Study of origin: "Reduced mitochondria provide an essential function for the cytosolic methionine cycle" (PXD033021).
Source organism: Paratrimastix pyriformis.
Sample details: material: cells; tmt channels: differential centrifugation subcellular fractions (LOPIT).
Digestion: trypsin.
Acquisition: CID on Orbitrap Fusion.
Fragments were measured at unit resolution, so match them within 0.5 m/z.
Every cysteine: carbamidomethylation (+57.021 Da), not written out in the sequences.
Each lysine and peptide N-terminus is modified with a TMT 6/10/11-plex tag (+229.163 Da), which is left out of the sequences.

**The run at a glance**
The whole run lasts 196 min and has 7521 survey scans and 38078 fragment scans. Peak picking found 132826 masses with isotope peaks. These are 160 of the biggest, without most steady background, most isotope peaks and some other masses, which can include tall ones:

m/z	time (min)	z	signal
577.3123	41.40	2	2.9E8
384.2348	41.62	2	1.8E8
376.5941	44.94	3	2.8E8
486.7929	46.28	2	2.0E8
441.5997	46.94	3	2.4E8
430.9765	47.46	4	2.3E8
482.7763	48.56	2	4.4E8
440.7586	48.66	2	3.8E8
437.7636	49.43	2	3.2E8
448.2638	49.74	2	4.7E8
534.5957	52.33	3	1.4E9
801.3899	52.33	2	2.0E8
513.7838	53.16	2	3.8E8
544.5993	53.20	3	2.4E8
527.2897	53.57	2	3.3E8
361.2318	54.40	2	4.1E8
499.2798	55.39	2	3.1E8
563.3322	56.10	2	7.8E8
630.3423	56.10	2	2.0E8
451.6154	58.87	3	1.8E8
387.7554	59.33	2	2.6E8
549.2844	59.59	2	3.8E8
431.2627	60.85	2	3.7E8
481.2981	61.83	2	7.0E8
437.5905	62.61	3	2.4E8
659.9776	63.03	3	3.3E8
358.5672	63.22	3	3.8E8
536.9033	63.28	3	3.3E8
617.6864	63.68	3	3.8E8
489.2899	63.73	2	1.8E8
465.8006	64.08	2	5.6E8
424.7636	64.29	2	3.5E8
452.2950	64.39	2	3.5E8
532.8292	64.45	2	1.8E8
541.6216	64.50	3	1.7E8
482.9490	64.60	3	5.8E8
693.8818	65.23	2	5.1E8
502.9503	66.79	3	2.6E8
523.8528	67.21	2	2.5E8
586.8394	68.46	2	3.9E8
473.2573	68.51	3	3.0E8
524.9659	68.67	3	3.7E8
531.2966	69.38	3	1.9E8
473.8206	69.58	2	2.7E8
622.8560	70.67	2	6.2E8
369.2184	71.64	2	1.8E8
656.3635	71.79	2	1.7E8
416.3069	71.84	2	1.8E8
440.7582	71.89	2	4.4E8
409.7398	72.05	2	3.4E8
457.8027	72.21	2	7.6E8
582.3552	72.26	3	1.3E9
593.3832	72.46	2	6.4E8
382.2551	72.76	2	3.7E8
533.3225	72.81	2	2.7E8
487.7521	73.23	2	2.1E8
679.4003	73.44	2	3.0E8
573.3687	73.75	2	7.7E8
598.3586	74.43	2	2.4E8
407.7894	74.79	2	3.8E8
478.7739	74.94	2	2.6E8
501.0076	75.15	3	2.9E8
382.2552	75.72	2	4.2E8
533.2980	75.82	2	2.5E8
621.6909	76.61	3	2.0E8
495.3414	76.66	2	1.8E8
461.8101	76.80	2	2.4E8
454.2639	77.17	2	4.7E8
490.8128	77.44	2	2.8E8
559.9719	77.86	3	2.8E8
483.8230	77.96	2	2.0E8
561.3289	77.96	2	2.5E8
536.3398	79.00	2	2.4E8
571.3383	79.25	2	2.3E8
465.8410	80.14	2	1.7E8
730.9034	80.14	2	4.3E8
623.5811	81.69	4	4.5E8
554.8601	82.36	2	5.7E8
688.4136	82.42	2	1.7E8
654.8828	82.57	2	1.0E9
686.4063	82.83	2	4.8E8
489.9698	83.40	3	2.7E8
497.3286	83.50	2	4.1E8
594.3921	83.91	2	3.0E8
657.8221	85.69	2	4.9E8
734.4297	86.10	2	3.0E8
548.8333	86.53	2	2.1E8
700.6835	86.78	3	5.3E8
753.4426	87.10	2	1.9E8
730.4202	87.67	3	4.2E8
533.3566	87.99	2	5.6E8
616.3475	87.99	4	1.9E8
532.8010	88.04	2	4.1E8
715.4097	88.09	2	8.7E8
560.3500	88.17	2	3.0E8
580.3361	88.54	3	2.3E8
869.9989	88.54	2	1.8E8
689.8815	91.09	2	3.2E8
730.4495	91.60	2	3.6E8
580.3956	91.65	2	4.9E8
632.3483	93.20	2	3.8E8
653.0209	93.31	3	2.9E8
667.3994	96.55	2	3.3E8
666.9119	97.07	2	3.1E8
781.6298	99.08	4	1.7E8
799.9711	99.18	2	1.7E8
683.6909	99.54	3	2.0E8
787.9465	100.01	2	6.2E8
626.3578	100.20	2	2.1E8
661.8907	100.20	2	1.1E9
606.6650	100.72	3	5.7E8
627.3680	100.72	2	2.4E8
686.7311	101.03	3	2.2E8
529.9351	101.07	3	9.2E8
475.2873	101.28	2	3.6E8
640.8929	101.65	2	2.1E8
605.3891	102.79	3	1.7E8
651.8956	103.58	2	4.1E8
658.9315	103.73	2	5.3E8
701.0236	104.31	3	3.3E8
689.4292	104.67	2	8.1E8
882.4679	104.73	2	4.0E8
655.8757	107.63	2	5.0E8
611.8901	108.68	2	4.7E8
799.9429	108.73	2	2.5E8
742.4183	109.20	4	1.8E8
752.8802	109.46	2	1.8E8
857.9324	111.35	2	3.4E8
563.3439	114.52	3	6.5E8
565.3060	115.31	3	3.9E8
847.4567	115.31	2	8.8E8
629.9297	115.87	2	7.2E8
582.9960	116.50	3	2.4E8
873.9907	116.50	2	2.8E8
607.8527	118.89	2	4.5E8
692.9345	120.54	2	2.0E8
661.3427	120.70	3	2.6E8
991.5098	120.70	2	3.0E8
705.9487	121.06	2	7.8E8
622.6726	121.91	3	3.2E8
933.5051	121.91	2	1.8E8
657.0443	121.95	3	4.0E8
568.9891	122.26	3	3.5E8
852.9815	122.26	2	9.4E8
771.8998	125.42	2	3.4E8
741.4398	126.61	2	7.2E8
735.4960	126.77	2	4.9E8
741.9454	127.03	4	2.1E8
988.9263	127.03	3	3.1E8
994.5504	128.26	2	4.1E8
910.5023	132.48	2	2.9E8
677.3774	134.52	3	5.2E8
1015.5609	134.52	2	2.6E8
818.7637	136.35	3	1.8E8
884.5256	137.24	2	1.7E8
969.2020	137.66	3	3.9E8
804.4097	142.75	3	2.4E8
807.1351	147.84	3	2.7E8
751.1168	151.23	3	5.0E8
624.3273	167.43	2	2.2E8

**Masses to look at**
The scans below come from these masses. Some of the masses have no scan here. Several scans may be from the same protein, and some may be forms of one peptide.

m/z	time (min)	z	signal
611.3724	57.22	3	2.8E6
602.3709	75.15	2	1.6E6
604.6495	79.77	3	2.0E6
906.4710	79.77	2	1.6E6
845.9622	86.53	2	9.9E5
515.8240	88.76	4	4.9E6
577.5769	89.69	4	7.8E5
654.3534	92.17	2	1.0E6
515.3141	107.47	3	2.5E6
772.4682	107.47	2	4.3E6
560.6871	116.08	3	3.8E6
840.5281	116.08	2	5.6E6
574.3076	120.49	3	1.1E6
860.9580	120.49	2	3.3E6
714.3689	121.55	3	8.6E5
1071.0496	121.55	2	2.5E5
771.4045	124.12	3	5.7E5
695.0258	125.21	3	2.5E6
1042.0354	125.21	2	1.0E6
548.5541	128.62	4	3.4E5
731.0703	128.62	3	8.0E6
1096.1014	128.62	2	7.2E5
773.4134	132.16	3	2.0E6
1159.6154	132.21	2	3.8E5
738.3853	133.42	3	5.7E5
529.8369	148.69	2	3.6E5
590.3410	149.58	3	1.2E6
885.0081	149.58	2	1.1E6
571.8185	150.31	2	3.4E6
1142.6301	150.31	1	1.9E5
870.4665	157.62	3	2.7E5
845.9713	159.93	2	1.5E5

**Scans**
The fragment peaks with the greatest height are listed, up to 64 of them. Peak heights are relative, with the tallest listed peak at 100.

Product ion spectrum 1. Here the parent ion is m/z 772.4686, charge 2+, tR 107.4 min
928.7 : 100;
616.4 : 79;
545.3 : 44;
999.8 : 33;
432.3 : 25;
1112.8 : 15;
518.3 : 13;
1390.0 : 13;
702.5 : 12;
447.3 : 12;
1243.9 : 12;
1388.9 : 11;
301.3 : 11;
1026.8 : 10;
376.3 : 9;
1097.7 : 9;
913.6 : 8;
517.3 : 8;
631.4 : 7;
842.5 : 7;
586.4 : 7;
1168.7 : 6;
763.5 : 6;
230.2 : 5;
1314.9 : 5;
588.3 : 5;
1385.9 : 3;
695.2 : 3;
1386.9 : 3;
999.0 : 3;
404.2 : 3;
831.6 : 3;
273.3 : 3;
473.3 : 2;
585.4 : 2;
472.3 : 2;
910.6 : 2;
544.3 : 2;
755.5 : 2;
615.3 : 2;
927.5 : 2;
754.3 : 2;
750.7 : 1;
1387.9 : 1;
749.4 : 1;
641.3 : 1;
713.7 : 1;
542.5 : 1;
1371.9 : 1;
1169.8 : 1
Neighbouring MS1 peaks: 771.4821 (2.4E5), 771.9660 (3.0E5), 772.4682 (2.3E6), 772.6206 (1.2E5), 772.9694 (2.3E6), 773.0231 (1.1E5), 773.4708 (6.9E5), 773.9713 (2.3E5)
Candidate: AMLAPEALAAK
Chance of being right: 99%
Protein: Narbonolide/10-deoxymethynolide synthase PikA1 (PAPYR_8948, A0ABQ8U9J5)
Marked peaks: y1 = 376.3, y2 = 447.3, y3 = 518.3, y4 = 631.4, y5 = 702.5, y6 = 831.6, y7 = 928.7, y8 = 999.8, y9 = 1112.8, y10 = 1243.9, b1 = 301.3, b2 = 432.3, b3 = 545.3, b4 = 616.4, b6 = 842.5, b7 = 913.6, b8 = 1026.8, b9 = 1097.7, b10 = 1168.7, y7-H2O = 910.6, a1 = 273.3, a2 = 404.2, a3 = 517.3, a4 = 588.3, prec-H2O^2 = 763.5, b10+i = 1169.8

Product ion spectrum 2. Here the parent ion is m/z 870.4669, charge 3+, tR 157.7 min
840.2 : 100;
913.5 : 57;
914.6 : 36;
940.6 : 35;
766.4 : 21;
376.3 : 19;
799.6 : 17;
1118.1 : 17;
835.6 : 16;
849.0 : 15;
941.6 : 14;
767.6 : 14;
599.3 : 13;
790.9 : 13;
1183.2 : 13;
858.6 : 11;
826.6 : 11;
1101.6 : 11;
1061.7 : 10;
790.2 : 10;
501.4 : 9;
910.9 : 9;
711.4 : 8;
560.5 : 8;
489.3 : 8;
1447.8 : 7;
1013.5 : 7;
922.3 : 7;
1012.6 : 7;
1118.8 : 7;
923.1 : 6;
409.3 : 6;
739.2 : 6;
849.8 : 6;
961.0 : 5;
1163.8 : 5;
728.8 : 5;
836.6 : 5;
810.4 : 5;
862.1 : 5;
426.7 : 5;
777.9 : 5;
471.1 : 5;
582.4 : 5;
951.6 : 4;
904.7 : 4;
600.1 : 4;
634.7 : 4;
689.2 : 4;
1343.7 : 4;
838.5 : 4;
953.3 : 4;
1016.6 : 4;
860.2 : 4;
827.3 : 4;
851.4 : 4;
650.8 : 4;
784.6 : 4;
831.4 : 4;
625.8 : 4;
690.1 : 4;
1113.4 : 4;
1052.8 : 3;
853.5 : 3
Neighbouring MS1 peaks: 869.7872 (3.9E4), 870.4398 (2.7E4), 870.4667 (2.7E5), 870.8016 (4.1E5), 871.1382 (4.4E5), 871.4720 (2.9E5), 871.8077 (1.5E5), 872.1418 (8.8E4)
Candidate: ASLPLSAAPTEGDGTVFPFLYAR
Chance of being right: 90%
Protein: O-ureido-D-serine cyclo-ligase (PAPYR_1461, A0ABQ8URQ4)
Marked peaks: y3 = 409.3, y6 = 766.4, y7 = 913.5, y8 = 1012.6, y15^2 = 835.6, b3 = 501.4, b5 = 711.4, b8 = 940.6, b15^2 = 799.6, b16^2 = 849.0, y14-H2O^2 = 777.9, y15-H2O^2 = 826.6, b7-H2O = 851.4, b16-H2O^2 = 840.2, b15-H2O^2 or b15-NH3^2 = 790.9, y7+i = 914.6, b8+i = 941.6

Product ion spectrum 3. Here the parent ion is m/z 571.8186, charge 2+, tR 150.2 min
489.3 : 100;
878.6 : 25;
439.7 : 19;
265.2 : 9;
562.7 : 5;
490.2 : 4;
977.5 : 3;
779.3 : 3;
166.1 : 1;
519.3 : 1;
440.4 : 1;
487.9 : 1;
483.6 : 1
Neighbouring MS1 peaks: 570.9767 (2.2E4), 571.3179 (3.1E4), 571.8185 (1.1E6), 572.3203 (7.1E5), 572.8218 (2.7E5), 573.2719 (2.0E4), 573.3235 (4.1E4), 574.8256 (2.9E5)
Candidate: SVESFVVF
Chance of being right: 90%
Protein: Narbonolide/10-deoxymethynolide synthase PikA1 (PAPYR_8948, A0ABQ8U9J5)
Marked peaks: y1 = 166.1, y2 = 265.2, b5 = 779.3, b6 = 878.6, b7 = 977.5, prec-H2O^2 = 562.7

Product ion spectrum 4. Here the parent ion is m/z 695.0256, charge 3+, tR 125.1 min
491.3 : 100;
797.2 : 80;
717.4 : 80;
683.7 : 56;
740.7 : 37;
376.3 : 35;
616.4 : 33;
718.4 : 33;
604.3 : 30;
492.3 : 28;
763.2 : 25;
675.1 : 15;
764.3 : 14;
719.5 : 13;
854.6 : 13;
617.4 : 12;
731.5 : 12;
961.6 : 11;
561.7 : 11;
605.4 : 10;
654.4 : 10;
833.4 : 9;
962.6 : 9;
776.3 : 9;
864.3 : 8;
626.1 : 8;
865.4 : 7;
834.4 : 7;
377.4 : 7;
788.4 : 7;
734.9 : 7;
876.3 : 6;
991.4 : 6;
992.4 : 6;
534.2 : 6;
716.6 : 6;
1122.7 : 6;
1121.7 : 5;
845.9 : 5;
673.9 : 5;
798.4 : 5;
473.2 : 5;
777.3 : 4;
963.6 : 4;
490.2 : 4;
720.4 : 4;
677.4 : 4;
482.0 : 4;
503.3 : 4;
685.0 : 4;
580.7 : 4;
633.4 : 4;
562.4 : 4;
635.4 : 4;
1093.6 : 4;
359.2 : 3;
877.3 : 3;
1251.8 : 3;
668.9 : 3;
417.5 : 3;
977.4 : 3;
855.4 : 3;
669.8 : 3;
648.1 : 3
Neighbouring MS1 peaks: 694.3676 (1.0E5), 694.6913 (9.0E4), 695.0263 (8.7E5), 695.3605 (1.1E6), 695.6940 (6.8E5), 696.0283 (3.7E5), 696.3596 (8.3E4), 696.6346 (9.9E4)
Candidate: CLLTPFCEGGDLDK
Chance of being right: 99%
Protein: Narbonolide/10-deoxymethynolide synthase PikA1 (PAPYR_8948, A0ABQ8U9J5)
Marked peaks: y1 = 376.3, y2 = 491.3, y3 = 604.3, y4 = 719.5, y5 = 776.3, y6 = 833.4, y8 = 1122.7, y9^2 = 635.4, y10^2 = 683.7, b2 = 503.3, b3 = 616.4, b4 = 717.4, b6 = 961.6, b7 = 1121.7, b9^2 = 654.4, b11^2 = 740.7, b12^2 = 797.2, b13^2 = 854.6, y10-H2O^2 = 675.1, b10-H2O^2 = 673.9, b11-H2O^2 = 731.5, y8^2 or b7^2 = 561.7, y1+i = 377.4, y2+i = 492.3, y3+i = 605.4, b3+i = 617.4, b4+i = 718.4, y4+i = 720.4, y5+i = 777.3

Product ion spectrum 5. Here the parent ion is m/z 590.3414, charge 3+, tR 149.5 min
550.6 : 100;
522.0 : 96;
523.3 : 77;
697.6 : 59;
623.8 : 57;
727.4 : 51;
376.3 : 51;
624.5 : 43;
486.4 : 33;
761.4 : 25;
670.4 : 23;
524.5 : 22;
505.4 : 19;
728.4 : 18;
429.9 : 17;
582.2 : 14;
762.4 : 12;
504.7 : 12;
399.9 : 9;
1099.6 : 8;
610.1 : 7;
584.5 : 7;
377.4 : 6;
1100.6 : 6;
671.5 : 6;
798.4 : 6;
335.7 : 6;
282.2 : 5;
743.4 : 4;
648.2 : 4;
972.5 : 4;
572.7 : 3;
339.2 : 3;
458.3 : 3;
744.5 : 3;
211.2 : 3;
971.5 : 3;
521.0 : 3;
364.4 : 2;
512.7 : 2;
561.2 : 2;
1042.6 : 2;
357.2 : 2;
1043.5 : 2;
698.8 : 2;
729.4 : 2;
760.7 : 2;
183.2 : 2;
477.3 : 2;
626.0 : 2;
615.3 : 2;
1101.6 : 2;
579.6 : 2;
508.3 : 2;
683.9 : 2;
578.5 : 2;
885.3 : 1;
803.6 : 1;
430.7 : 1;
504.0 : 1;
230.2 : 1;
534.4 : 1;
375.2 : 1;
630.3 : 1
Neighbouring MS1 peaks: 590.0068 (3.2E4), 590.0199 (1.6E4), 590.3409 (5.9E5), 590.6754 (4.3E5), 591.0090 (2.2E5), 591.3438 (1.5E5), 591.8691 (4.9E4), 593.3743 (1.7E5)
Candidate: AMESLPLAGFFK
Chance of being right: 99%
Protein: DExH-box ATP-dependent RNA helicase DExH5 (PAPYR_2086, A0ABQ8UQR5)
Marked peaks: y1 = 376.3, y2 = 523.3, y3 = 670.4, y3^2 = 335.7, y4 = 727.4, y4^2 = 364.4, y5 = 798.4, y5^2 = 399.9, y7^2 = 504.7, b4 = 648.2, b5 = 761.4, b6^2 = 429.9, b7 = 971.5, b7^2 = 486.4, b8^2 = 522.0, b9 = 1099.6, b9^2 = 550.6, b10^2 = 623.8, b11^2 = 697.6, b5-H2O = 743.4, b8-H2O^2 = 512.7, prec-H2O^3 = 584.5, y1+i = 377.4, y3+i = 671.5, y4+i = 728.4, b5+i = 762.4, b9+i = 1100.6

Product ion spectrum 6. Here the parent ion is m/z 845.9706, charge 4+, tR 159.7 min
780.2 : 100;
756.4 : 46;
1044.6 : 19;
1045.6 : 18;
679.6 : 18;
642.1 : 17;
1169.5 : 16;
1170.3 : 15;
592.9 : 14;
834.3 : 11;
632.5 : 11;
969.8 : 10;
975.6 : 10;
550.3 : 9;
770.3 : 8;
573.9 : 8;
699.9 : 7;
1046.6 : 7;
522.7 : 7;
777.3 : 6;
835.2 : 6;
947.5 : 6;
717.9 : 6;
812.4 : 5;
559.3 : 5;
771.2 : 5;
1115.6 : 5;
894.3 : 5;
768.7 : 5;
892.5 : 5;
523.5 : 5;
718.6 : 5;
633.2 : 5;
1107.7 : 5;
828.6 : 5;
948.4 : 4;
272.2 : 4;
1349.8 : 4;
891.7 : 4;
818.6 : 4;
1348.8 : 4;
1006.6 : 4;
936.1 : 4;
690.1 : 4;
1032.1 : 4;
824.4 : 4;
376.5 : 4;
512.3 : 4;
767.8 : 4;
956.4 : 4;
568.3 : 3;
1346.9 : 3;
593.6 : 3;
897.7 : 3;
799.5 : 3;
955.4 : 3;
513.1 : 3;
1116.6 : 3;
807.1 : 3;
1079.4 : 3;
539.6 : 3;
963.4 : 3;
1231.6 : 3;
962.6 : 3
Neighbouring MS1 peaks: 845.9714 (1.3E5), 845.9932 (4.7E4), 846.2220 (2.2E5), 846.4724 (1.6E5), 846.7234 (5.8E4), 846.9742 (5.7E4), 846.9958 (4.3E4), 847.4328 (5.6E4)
Candidate: KLPPLAGVYHLAGFLDDAPLGSMTWPR
Chance of being right: 99%
Protein: Narbonolide/10-deoxymethynolide synthase PikA1 (PAPYR_8948, A0ABQ8U9J5)
Marked peaks: y2 = 272.2, y4 = 559.3, y6 = 777.3, y7 = 834.3, y8 = 947.5, y9 = 1044.6, y10 = 1115.6, b7^2 = 568.3, b13^3 = 592.9, b14^3 = 642.1, b15^3 = 679.6, b17^3 = 756.4, b18^2 = 1169.5, b18^3 = 780.2, y7+i = 835.2, y8+i = 948.4, y10+i = 1116.6

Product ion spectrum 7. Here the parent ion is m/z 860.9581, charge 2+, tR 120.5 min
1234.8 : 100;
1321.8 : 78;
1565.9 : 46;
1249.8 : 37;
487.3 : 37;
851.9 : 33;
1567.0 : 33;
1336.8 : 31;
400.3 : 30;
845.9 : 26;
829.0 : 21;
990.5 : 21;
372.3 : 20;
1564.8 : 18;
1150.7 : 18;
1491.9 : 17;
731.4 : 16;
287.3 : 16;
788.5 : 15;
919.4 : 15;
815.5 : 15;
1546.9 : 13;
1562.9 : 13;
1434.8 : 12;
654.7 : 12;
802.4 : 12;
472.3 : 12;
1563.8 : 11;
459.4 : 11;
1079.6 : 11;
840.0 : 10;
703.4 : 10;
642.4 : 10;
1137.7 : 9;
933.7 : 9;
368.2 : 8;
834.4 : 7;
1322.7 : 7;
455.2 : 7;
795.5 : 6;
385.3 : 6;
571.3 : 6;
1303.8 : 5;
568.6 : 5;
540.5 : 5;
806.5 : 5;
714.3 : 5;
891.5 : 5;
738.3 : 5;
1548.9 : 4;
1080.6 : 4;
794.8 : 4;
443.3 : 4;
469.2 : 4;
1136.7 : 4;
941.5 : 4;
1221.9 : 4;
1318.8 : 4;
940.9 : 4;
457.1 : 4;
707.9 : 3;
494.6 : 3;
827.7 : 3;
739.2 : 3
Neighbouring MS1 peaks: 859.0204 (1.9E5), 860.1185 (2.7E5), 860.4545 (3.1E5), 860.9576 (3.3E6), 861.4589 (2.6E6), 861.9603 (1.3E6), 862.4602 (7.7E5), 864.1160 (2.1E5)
Candidate: GISPFGMCAVSPIR
Chance of being right: 99%
Protein: Narbonolide/10-deoxymethynolide synthase PikA1 (PAPYR_8948, A0ABQ8U9J5)
Marked peaks: y3 = 385.3, y4 = 472.3, y5 = 571.3, y6 = 642.4, y7 = 802.4, y8 = 933.7, y9 = 990.5, y10 = 1137.7, y11 = 1234.8, y12 = 1321.8, y13 = 1434.8, b1 = 287.3, b2 = 400.3, b3 = 487.3, b5 = 731.4, b6 = 788.5, b7 = 919.4, b8 = 1079.6, b9 = 1150.7, b10 = 1249.8, b11 = 1336.8, b13 = 1546.9, y3-NH3 = 368.2, y4-NH3 = 455.2, y12-H2O = 1303.8, b3-H2O = 469.2, b11-H2O = 1318.8, a2 = 372.3, a3 = 459.4, a5 = 703.4, a7 = 891.5, prec-H2O^2 = 851.9, b8+i = 1080.6, y12+i = 1322.7

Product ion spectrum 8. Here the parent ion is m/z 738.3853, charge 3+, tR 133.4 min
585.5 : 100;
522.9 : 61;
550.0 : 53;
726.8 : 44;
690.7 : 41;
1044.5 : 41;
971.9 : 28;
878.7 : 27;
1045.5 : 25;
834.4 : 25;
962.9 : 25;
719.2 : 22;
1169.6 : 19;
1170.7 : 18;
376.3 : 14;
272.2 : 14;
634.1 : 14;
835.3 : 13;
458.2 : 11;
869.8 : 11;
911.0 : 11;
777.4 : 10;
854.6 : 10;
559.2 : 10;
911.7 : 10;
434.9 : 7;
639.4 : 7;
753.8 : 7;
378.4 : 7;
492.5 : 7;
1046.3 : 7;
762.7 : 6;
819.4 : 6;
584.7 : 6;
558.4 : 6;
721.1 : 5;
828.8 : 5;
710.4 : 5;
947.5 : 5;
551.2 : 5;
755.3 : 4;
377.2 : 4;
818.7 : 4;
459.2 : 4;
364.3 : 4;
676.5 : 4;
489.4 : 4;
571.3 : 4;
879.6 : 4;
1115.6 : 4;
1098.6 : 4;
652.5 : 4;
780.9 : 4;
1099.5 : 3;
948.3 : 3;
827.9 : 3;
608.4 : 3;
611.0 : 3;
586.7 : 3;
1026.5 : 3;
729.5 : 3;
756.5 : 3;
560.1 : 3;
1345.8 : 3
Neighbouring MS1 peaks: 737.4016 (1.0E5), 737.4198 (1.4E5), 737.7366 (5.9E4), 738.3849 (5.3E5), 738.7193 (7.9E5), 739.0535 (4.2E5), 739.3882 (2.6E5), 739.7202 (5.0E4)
Compared with scan 6, the neutral mass is about 1167.72 Da lighter. Recurring here: scan 6's y2, y4, y6, y7, y8, y9 and y10. Shifted by that mass, divided by the ion's charge: scan 6's b18^2 to 585.5 (b9^2 here).
Candidate: HLAGFLDDAPLGSMTWPR
Chance of being right: 99%
Protein: Narbonolide/10-deoxymethynolide synthase PikA1 (PAPYR_8948, A0ABQ8U9J5)
Marked peaks: y2 = 272.2, y3 = 458.2, y4 = 559.2, y6 = 777.4, y7 = 834.4, y8 = 947.5, y9 = 1044.5, y9^2 = 522.9, y10 = 1115.6, y10^2 = 558.4, y12 = 1345.8, b4 = 608.4, b5 = 755.3, b5^2 = 378.4, b6^2 = 434.9, b7^2 = 492.5, b8 = 1098.6, b8^2 = 550.0, b9 = 1169.6, b9^2 = 585.5, b10^2 = 634.1, b11^2 = 690.7, b12^2 = 719.2, b14^2 = 827.9, b15^2 = 878.7, b16^2 = 971.9, b15-H2O^2 = 869.8, b16-H2O^2 or b16-NH3^2 = 962.9, y3+i = 459.2, y4+i = 560.1, y7+i = 835.3, y9+i = 1045.5

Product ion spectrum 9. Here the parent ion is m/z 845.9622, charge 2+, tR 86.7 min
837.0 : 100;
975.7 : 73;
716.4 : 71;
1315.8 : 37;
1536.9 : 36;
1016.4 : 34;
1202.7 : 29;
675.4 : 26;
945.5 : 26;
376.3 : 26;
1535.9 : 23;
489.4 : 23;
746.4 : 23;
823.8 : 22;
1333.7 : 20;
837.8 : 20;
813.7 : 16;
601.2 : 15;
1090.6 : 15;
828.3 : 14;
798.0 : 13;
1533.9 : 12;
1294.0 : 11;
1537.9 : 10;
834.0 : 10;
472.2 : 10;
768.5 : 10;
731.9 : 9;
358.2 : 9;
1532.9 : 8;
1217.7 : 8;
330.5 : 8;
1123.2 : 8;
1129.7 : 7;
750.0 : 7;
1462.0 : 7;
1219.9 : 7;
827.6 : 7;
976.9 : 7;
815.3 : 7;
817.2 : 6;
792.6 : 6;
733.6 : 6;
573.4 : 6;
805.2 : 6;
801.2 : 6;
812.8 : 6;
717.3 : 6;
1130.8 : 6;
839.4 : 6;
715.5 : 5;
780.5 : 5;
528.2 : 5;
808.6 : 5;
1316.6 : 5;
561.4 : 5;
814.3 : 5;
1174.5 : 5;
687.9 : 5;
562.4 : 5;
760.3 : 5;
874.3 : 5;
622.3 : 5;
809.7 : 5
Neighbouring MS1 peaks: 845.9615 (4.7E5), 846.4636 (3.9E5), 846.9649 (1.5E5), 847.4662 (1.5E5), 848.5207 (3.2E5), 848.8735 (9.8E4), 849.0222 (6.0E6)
Candidate: QNEDTQAWLK
Chance of being right: 99%
Protein: Narbonolide/10-deoxymethynolide synthase PikA1 (PAPYR_8948, A0ABQ8U9J5)
Marked peaks: y1 = 376.3, y2 = 489.4, y3 = 675.4, y4 = 746.4, y6 = 975.7, y7 = 1090.6, y8 = 1219.9, y9 = 1333.7, b1 = 358.2, b2 = 472.2, b3 = 601.2, b4 = 716.4, b6 = 945.5, b7 = 1016.4, b8 = 1202.7, b9 = 1315.8, a3 = 573.4, a8 = 1174.5, prec-H2O^2 = 837.0, b4+i = 717.3

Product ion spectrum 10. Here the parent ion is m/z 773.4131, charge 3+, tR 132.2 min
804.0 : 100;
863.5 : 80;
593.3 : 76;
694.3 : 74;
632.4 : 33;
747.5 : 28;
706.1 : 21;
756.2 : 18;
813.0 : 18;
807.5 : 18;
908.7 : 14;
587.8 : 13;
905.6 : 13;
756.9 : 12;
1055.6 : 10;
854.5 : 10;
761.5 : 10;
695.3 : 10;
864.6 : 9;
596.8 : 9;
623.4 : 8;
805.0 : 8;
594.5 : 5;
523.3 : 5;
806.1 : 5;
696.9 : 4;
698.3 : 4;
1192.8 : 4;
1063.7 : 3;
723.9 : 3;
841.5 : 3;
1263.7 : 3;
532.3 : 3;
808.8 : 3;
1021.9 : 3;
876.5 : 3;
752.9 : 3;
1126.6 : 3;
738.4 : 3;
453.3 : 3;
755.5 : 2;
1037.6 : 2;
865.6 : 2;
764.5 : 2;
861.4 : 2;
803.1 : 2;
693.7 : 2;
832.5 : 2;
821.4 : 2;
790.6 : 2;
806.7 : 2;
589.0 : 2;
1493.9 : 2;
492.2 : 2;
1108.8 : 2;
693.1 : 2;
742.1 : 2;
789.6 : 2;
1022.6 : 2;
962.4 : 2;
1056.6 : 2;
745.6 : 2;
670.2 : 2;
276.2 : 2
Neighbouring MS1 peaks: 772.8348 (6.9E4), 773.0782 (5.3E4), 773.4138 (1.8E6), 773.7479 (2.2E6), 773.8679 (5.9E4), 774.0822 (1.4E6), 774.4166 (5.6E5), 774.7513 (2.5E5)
Candidate: YVSNLVGTEAFTITPGYTR
Chance of being right: 99%
Protein: Narbonolide/10-deoxymethynolide synthase PikA1 (PAPYR_8948, A0ABQ8U9J5)
Marked peaks: y2 = 276.2, y5 = 593.3, y6 = 694.3, y7 = 807.5, y8 = 908.7, y9 = 1055.6, y10 = 1126.6, b6 = 905.6, b6^2 = 453.3, b9 = 1192.8, b9^2 = 596.8, b10 = 1263.7, b10^2 = 632.4, b11^2 = 706.1, b13^2 = 813.0, b14^2 = 863.5, y9-H2O = 1037.6, y13-H2O^2 = 698.3, b9-H2O^2 = 587.8, b10-H2O^2 = 623.4, b11-H2O^2 = 696.9, b12-H2O^2 = 747.5, b13-H2O^2 = 804.0, b14-H2O^2 = 854.5, y14^2 or b12^2 = 756.9, y5+i = 594.5, y6+i = 695.3, y9+i = 1056.6

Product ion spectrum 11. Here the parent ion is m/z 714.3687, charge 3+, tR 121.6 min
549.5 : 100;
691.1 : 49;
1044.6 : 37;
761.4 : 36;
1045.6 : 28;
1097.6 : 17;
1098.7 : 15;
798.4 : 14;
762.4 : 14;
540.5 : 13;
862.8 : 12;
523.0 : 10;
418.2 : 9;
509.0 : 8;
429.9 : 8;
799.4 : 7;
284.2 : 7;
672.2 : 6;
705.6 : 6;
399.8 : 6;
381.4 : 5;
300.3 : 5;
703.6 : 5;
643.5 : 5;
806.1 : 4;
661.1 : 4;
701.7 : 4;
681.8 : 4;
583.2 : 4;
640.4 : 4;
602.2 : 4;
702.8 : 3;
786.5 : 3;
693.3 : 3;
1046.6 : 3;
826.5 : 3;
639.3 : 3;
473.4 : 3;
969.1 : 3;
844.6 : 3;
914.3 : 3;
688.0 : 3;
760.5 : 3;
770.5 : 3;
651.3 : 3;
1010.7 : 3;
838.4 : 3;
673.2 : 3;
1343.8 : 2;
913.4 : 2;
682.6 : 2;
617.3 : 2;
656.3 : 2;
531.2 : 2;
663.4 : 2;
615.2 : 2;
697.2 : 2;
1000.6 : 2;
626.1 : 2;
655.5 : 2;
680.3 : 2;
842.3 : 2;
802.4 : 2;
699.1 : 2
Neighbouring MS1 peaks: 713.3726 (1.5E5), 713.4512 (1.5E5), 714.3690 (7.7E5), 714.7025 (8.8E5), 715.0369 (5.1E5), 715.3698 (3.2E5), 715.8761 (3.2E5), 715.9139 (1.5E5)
Candidate: AM[+15.9949]LEAPWPSDPVALNER
Chance of being right: 99%
Protein: Narbonolide/10-deoxymethynolide synthase PikA1 (PAPYR_8948, A0ABQ8U9J5)
Marked peaks: y3 = 418.2, y4 = 531.2, y7 = 798.4, y7^2 = 399.8, y9 = 1000.6, y10 = 1097.6, y10^2 = 549.5, y12^2 = 691.1, b7 = 1044.6, b7^2 = 523.0, b12^2 = 770.5, b13^2 = 806.1, b14^2 = 862.8, y10-H2O^2 = 540.5, b5 or b12-H2O^2 = 761.4, y7+i = 799.4, b7+i = 1045.6, y10+i = 1098.7

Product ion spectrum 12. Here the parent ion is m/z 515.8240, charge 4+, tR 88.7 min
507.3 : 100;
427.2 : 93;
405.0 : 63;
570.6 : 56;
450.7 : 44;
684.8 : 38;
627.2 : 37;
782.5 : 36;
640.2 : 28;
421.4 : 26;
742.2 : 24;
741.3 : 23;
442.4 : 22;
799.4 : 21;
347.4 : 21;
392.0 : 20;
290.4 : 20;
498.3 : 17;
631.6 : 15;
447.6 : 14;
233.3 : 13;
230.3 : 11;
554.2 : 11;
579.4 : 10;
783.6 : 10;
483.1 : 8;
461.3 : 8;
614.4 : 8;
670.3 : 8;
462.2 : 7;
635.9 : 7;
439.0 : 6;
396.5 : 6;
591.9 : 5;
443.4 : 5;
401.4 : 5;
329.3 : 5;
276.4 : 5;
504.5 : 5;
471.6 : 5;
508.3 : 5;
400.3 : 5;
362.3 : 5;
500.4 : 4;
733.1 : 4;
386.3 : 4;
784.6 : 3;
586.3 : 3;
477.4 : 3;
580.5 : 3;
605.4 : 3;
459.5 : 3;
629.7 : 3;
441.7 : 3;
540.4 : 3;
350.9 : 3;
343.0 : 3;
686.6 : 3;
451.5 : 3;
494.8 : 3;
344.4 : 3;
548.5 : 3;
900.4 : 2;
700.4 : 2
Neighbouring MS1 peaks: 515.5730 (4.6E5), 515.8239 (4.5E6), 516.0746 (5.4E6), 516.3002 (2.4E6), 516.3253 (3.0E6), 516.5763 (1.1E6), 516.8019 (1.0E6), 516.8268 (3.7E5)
Candidate: VLHNDIKPANVLLR
Chance of being right: 70%
Also possible: VLHNDLKPANVLLR [30%]
Leucine and isoleucine cannot be told apart here.
Protein: Narbonolide/10-deoxymethynolide synthase PikA1 (PAPYR_8948, A0ABQ8U9J5)
Marked peaks (best match): y3 = 401.4, y4 = 500.4, y5 = 614.4, y7 = 782.5, y7^2 = 392.0, y8^2 = 570.6, y9^2 = 627.2, y10^2 = 684.8, y11^2 = 741.3, b1 = 329.3, b2 = 442.4, b3 = 579.4, b3^2 = 290.4, b4^2 = 347.4, b5^2 = 405.0, b6^2 = 461.3, b7^2 = 640.2, b7^3 = 427.2, b11^3 = 554.2, b2+i = 443.4, b3+i = 580.5, y7+i = 783.6

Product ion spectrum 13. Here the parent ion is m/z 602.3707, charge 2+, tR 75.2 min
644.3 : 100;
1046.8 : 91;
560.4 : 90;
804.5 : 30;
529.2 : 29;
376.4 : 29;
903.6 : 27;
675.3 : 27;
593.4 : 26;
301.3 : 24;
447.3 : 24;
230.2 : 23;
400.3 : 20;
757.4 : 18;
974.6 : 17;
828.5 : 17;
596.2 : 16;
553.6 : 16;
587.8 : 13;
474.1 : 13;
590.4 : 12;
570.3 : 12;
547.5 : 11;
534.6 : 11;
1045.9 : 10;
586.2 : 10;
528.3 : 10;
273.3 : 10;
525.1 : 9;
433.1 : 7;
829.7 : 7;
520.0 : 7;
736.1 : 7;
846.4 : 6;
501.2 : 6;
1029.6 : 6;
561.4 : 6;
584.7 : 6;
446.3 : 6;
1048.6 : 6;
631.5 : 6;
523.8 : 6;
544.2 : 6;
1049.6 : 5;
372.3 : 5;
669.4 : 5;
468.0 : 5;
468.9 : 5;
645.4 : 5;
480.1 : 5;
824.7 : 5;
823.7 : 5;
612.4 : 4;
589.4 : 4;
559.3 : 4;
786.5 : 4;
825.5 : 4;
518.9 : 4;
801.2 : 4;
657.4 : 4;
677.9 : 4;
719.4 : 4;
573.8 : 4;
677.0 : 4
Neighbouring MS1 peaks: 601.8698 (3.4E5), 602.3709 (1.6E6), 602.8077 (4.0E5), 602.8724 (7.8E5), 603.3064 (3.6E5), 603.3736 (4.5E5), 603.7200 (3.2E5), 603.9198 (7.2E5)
Candidate: ADLDLAK
Chance of being right: 75%
Protein: Uncharacterized protein (PAPYR_6945, A0ABQ8UGP2), if the peptide is right
Marked peaks: y1 = 376.4, y2 = 447.3, y3 = 560.4, y4 = 675.3, y6 = 903.6, b1 = 301.3, b3 = 529.2, b4 = 644.3, b5 = 757.4, b6 = 828.5, y4-H2O = 657.4, a1 = 273.3, prec-H2O^2 = 593.4, y3+i = 561.4, b4+i = 645.4, b6+i = 829.7

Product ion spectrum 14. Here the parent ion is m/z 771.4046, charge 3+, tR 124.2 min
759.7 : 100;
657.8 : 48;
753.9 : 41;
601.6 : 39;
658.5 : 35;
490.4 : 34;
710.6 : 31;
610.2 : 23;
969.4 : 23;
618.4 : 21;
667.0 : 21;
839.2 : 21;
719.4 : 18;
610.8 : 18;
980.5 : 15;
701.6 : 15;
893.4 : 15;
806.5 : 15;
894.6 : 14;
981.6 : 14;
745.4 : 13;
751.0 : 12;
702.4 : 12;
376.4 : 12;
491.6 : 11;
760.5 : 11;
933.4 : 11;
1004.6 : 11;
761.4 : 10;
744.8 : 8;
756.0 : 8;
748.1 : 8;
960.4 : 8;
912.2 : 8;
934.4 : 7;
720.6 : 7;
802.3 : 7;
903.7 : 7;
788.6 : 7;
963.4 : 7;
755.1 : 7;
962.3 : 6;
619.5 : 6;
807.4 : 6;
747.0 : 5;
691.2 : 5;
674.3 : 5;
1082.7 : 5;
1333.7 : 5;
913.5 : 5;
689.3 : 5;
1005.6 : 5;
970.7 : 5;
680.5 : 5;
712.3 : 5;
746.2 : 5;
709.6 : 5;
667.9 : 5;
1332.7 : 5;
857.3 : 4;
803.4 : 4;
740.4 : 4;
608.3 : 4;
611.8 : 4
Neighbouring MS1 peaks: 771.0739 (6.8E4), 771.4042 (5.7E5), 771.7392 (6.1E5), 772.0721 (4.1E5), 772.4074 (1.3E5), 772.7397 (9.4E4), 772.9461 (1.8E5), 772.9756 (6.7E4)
Candidate: SDWALMANTLSSSTQNK
Chance of being right: 99%
Protein: Narbonolide/10-deoxymethynolide synthase PikA1 (PAPYR_8948, A0ABQ8U9J5)
Marked peaks: y1 = 376.4, y2 = 490.4, y4 = 719.4, y5 = 806.5, y6 = 893.4, y7 = 980.5, y12^2 = 756.0, b4 = 689.3, b5 = 802.3, b6 = 933.4, b7 = 1004.6, b9^2 = 610.2, b10 = 1332.7, b10^2 = 667.0, b11^2 = 710.6, b12^2 = 753.9, b15^2 = 912.2, b16^2 = 969.4, y7-NH3 = 963.4, b9-H2O^2 = 601.6, b10-H2O^2 = 657.8, b12-H2O^2 = 744.8, y3 or b3 = 618.4, b11-H2O^2 or y4-H2O = 701.6, b14-H2O^2 or y14-H2O^2 = 839.2, y2+i = 491.6, b5+i = 803.4, y5+i = 807.4, b6+i = 934.4, b7+i = 1005.6

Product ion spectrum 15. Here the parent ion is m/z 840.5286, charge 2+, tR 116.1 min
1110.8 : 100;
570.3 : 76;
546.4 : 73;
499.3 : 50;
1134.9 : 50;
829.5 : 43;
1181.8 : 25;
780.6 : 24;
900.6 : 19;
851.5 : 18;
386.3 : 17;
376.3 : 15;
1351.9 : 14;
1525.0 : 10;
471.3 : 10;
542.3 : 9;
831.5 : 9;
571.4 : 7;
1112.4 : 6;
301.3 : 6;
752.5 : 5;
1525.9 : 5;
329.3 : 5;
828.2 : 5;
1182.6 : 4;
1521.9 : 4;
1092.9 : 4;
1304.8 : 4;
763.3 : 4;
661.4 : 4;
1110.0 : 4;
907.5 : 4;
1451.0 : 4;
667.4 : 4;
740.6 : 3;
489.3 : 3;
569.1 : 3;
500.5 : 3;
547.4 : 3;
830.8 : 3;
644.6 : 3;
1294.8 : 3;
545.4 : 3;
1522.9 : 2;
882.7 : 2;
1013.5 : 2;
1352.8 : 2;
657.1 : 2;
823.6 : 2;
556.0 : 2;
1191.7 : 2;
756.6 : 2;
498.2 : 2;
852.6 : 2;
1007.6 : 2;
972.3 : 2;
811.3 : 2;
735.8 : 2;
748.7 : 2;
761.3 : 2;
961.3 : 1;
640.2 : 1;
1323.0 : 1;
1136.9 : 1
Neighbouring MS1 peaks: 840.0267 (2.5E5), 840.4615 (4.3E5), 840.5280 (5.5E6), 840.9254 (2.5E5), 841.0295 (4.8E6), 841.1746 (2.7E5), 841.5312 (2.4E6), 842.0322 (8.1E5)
Candidate: VGLAPIAPADGLK
Chance of being right: 99%
Protein: Narbonolide/10-deoxymethynolide synthase PikA1 (PAPYR_8948, A0ABQ8U9J5)
Marked peaks: y1 = 376.3, y2 = 489.3, y3 = 546.4, y4 = 661.4, y6 = 829.5, y7 = 900.6, y9 = 1110.8, y10 = 1181.8, y11 = 1294.8, y12 = 1351.9, b1 = 329.3, b2 = 386.3, b3 = 499.3, b4 = 570.3, b5 = 667.4, b6 = 780.6, b7 = 851.5, b10 = 1134.9, b11 = 1191.7, b12 = 1304.8, a1 = 301.3, a4 = 542.3, a6 = 752.5, a3 or y2-H2O = 471.3, prec-H2O^2 = 831.5, b3+i = 500.5, y3+i = 547.4, b4+i = 571.4, b7+i = 852.6, y12+i = 1352.8

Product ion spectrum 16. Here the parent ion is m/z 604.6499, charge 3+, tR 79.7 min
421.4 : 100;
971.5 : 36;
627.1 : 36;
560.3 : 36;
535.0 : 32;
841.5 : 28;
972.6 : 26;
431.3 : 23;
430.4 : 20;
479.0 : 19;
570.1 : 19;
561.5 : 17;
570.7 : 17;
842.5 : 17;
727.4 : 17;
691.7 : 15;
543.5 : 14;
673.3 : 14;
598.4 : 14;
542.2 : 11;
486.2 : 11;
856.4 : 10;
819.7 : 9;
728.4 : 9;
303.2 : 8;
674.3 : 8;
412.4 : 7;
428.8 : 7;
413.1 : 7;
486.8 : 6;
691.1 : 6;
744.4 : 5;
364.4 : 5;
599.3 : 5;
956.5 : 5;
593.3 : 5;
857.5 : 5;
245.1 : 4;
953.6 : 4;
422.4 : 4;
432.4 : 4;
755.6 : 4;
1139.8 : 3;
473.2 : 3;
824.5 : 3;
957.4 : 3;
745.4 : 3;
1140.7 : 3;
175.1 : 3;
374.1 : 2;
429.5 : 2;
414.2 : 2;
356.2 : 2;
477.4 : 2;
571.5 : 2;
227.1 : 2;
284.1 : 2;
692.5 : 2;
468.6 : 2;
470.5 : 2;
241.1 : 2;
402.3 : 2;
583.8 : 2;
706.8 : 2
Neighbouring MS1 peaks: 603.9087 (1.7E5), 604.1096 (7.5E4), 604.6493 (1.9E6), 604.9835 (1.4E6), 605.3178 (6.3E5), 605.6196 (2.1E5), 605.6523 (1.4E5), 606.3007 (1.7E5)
Candidate: SLPAEEDPALEQQR
Chance of being right: 99%
Protein: K Homology domain-containing protein (PAPYR_1255, A0ABQ8UU73)
Marked peaks: y1 = 175.1, y2 = 303.2, y3 = 431.3, y4 = 560.3, y5 = 673.3, y6 = 744.4, y7 = 841.5, y7^2 = 421.4, y8 = 956.5, y8^2 = 479.0, y9^2 = 543.5, b2 = 430.4, b4 = 598.4, b5 = 727.4, b6 = 856.4, b7 = 971.5, b7^2 = 486.2, b8^2 = 535.0, b9^2 = 570.1, b10^2 = 627.1, b12^2 = 755.6, b13^2 = 819.7, y4-H2O = 542.2, y7-NH3 = 824.5, b7-H2O^2 = 477.4, a2 = 402.3, y12^2 or b11^2 = 691.7, y3+i = 432.4, y4+i = 561.5, b4+i = 599.3, y5+i = 674.3, b5+i = 728.4, y6+i = 745.4, y7+i = 842.5, b6+i = 857.5, y8+i = 957.4, b7+i = 972.6

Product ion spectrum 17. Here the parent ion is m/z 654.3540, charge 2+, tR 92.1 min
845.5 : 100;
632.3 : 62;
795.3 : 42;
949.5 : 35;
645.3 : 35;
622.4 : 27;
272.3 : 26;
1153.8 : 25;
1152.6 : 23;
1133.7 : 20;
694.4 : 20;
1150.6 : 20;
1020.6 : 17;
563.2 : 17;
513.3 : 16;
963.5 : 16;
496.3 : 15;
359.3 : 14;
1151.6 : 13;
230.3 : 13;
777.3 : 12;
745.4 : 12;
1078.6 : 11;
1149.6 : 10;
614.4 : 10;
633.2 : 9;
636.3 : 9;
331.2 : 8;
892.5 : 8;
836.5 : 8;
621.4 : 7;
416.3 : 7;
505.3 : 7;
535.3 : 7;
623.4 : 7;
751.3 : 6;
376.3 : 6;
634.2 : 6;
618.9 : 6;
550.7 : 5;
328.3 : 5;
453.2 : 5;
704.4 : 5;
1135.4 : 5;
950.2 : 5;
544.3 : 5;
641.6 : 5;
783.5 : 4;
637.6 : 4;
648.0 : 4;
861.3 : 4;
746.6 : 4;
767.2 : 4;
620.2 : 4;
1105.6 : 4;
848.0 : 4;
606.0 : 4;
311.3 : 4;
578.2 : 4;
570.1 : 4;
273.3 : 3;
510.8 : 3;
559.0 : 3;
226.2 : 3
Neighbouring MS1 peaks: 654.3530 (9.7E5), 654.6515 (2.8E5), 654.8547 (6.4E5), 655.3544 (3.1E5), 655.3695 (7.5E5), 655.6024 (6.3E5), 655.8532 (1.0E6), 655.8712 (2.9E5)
Candidate: EGFMTPAGLR
Chance of being right: 99%
Protein: Methylated-DNA--protein-cysteine methyltransferase (PAPYR_3232, A0ABQ8UTA9)
Marked peaks: y5 = 513.3, y6 = 614.4, y7 = 745.4, y9 = 949.5, b1 = 359.3, b3 = 563.2, b4 = 694.4, b5 = 795.3, b7 = 963.5, b8 = 1020.6, b9 = 1133.7, y3-NH3 = 328.3, y5-NH3 = 496.3, b5-H2O = 777.3, a1 = 331.2, a3 = 535.3, a9 = 1105.6, y8 or b6 = 892.5, prec-H2O^2 = 645.3, y7+i = 746.6

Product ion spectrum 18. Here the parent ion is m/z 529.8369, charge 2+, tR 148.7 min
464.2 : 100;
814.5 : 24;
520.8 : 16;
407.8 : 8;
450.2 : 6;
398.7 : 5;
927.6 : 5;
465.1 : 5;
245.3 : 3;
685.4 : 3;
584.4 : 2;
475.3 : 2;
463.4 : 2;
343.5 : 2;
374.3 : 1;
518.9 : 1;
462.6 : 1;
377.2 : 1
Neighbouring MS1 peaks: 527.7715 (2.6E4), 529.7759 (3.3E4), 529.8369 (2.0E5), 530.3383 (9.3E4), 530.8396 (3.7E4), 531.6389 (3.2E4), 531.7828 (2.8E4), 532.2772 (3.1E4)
Candidate: QILTEIL
Chance of being right: 99%
Protein: Narbonolide/10-deoxymethynolide synthase PikA1 (PAPYR_8948, A0ABQ8U9J5)
Marked peaks: y2 = 245.3, y3 = 374.3, y4 = 475.3, b3 = 584.4, b4 = 685.4, b5 = 814.5, b6 = 927.6, prec-H2O^2 = 520.8

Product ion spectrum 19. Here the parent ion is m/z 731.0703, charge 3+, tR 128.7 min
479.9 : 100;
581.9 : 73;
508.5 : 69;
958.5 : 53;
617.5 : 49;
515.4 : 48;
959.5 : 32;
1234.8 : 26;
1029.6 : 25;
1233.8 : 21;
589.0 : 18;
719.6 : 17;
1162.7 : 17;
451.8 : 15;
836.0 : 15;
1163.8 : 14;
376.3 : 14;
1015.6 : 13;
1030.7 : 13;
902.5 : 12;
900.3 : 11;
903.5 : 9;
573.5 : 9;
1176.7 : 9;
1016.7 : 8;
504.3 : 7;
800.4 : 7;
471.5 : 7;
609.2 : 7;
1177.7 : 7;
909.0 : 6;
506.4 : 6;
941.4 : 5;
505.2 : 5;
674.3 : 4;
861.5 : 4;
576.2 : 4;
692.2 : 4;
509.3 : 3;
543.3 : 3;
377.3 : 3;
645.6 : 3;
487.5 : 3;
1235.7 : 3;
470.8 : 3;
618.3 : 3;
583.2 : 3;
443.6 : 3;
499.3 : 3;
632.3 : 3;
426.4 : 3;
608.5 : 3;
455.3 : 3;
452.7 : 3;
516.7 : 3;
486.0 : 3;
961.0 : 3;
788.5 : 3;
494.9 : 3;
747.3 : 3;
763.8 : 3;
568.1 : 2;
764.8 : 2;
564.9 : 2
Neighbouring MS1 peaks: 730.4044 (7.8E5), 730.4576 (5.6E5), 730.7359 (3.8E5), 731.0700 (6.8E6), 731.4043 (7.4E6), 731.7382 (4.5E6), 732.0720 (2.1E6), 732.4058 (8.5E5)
Candidate: SLLMNNLFAPNDQQK
Chance of being right: 99%
Protein: Narbonolide/10-deoxymethynolide synthase PikA1 (PAPYR_8948, A0ABQ8U9J5)
Marked peaks: y1 = 376.3, y2 = 504.3, y4 = 747.3, y5 = 861.5, y6 = 958.5, y6^2 = 479.9, y7 = 1029.6, y8 = 1176.7, y8^2 = 589.0, y9^2 = 645.6, b3 = 543.3, b5 = 788.5, b6 = 902.5, b6^2 = 451.8, b7 = 1015.6, b7^2 = 508.5, b8 = 1162.7, b8^2 = 581.9, b9 = 1233.8, b9^2 = 617.5, b7-H2O^2 = 499.3, a3 or y7^2 = 515.4, y1+i = 377.3, y6+i = 959.5, b7+i = 1016.7, y7+i = 1030.7, b8+i = 1163.8, y8+i = 1177.7

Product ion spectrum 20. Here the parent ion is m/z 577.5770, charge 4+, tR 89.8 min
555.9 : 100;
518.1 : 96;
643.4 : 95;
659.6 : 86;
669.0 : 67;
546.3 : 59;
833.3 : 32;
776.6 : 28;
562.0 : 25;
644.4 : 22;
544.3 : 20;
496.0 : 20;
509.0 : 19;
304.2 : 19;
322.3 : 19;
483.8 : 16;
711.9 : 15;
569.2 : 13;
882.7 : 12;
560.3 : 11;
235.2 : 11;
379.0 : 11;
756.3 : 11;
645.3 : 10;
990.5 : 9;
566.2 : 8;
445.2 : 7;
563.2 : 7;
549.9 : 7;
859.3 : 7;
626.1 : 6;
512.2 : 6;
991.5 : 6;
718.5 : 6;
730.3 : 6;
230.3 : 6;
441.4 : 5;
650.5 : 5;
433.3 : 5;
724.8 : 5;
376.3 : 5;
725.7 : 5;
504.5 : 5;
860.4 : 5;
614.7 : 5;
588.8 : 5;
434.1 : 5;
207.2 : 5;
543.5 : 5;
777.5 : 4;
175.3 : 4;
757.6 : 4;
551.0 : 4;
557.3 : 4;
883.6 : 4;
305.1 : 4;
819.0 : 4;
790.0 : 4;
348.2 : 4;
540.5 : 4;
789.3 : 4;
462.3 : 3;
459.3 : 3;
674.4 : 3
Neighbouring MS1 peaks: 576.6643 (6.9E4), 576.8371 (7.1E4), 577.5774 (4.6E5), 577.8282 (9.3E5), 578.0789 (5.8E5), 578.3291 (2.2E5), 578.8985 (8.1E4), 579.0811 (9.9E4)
Candidate: NTVWETKPHLPIEER
Chance of being right: 99%
Protein: Narbonolide/10-deoxymethynolide synthase PikA1 (PAPYR_8948, A0ABQ8U9J5)
Marked peaks: y2 = 304.2, y3 = 433.3, y4 = 546.3, y5 = 643.4, y5^2 = 322.3, y6 = 756.3, y6^2 = 379.0, y8 = 990.5, y8^2 = 496.0, y9^2 = 674.4, y10^3 = 483.8, y12^2 = 882.7, b2 = 445.2, b3 = 544.3, b4 = 730.3, b7^2 = 659.6, b9^2 = 776.6, b9^3 = 518.1, b10^2 = 833.3, b10^3 = 555.9, b13^3 = 669.0, b14^3 = 711.9, y5+i = 644.4, y8+i = 991.5

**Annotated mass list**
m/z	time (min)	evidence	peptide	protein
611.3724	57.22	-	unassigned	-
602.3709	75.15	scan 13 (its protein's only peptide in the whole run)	ADLDLAK (uncertain)	Uncharacterized protein (A0ABQ8UGP2), if the peptide is right (rests on one peptide)
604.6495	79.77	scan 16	SLPAEEDPALEQQR	K Homology domain-containing protein (A0ABQ8UU73)
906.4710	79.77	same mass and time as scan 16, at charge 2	SLPAEEDPALEQQR	K Homology domain-containing protein (A0ABQ8UU73)
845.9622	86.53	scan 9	QNEDTQAWLK	Narbonolide/10-deoxymethynolide synthase PikA1 (A0ABQ8U9J5)
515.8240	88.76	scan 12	VLHNDIKPANVLLR (I or L uncertain)	Narbonolide/10-deoxymethynolide synthase PikA1 (A0ABQ8U9J5)
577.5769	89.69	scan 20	NTVWETKPHLPIEER	Narbonolide/10-deoxymethynolide synthase PikA1 (A0ABQ8U9J5)
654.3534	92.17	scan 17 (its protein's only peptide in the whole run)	EGFMTPAGLR	Methylated-DNA--protein-cysteine methyltransferase (A0ABQ8UTA9) (rests on one peptide)
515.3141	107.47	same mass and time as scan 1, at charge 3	AMLAPEALAAK	Narbonolide/10-deoxymethynolide synthase PikA1 (A0ABQ8U9J5)
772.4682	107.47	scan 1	AMLAPEALAAK	Narbonolide/10-deoxymethynolide synthase PikA1 (A0ABQ8U9J5)
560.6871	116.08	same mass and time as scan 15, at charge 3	VGLAPIAPADGLK	Narbonolide/10-deoxymethynolide synthase PikA1 (A0ABQ8U9J5)
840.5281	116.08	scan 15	VGLAPIAPADGLK	Narbonolide/10-deoxymethynolide synthase PikA1 (A0ABQ8U9J5)
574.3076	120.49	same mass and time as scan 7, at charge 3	GISPFGMCAVSPIR	Narbonolide/10-deoxymethynolide synthase PikA1 (A0ABQ8U9J5)
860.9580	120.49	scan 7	GISPFGMCAVSPIR	Narbonolide/10-deoxymethynolide synthase PikA1 (A0ABQ8U9J5)
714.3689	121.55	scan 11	AM[+15.9949]LEAPWPSDPVALNER	Narbonolide/10-deoxymethynolide synthase PikA1 (A0ABQ8U9J5)
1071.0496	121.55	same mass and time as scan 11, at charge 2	AM[+15.9949]LEAPWPSDPVALNER	Narbonolide/10-deoxymethynolide synthase PikA1 (A0ABQ8U9J5)
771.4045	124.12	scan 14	SDWALMANTLSSSTQNK	Narbonolide/10-deoxymethynolide synthase PikA1 (A0ABQ8U9J5)
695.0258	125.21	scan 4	CLLTPFCEGGDLDK	Narbonolide/10-deoxymethynolide synthase PikA1 (A0ABQ8U9J5)
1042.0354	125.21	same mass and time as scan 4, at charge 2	CLLTPFCEGGDLDK	Narbonolide/10-deoxymethynolide synthase PikA1 (A0ABQ8U9J5)
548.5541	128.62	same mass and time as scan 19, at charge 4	SLLMNNLFAPNDQQK	Narbonolide/10-deoxymethynolide synthase PikA1 (A0ABQ8U9J5)
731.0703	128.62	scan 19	SLLMNNLFAPNDQQK	Narbonolide/10-deoxymethynolide synthase PikA1 (A0ABQ8U9J5)
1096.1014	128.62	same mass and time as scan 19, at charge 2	SLLMNNLFAPNDQQK	Narbonolide/10-deoxymethynolide synthase PikA1 (A0ABQ8U9J5)
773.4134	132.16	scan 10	YVSNLVGTEAFTITPGYTR	Narbonolide/10-deoxymethynolide synthase PikA1 (A0ABQ8U9J5)
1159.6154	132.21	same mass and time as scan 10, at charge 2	YVSNLVGTEAFTITPGYTR	Narbonolide/10-deoxymethynolide synthase PikA1 (A0ABQ8U9J5)
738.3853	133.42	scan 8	HLAGFLDDAPLGSMTWPR	Narbonolide/10-deoxymethynolide synthase PikA1 (A0ABQ8U9J5)
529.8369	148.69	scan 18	QILTEIL	Narbonolide/10-deoxymethynolide synthase PikA1 (A0ABQ8U9J5)
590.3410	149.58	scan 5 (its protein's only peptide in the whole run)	AMESLPLAGFFK	DExH-box ATP-dependent RNA helicase DExH5 (A0ABQ8UQR5) (rests on one peptide)
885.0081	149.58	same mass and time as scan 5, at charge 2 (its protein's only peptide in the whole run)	AMESLPLAGFFK	DExH-box ATP-dependent RNA helicase DExH5 (A0ABQ8UQR5) (rests on one peptide)
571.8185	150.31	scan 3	SVESFVVF	Narbonolide/10-deoxymethynolide synthase PikA1 (A0ABQ8U9J5)
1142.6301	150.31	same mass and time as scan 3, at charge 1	SVESFVVF	Narbonolide/10-deoxymethynolide synthase PikA1 (A0ABQ8U9J5)
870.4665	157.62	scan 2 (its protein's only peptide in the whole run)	ASLPLSAAPTEGDGTVFPFLYAR	O-ureido-D-serine cyclo-ligase (A0ABQ8URQ4) (rests on one peptide)
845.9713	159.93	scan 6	KLPPLAGVYHLAGFLDDAPLGSMTWPR	Narbonolide/10-deoxymethynolide synthase PikA1 (A0ABQ8U9J5)

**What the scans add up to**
- Scans 1, 3, 4, 6, 7, 8, 9, 10, 11, 12, 14, 15, 18, 19 and 20: 15 peptides of Narbonolide/10-deoxymethynolide synthase PikA1 (PAPYR_8948, A0ABQ8U9J5). These scans cover residues 14683-14692, 14896-14910, 15187-15201, 15231-15268, 15292-15299, 15361-15373, 15393-15409, 15898-15911, 16040-16058, 16071-16087, 16090-16096, 16553-16566 and 16612-16625 of its 17079 residues.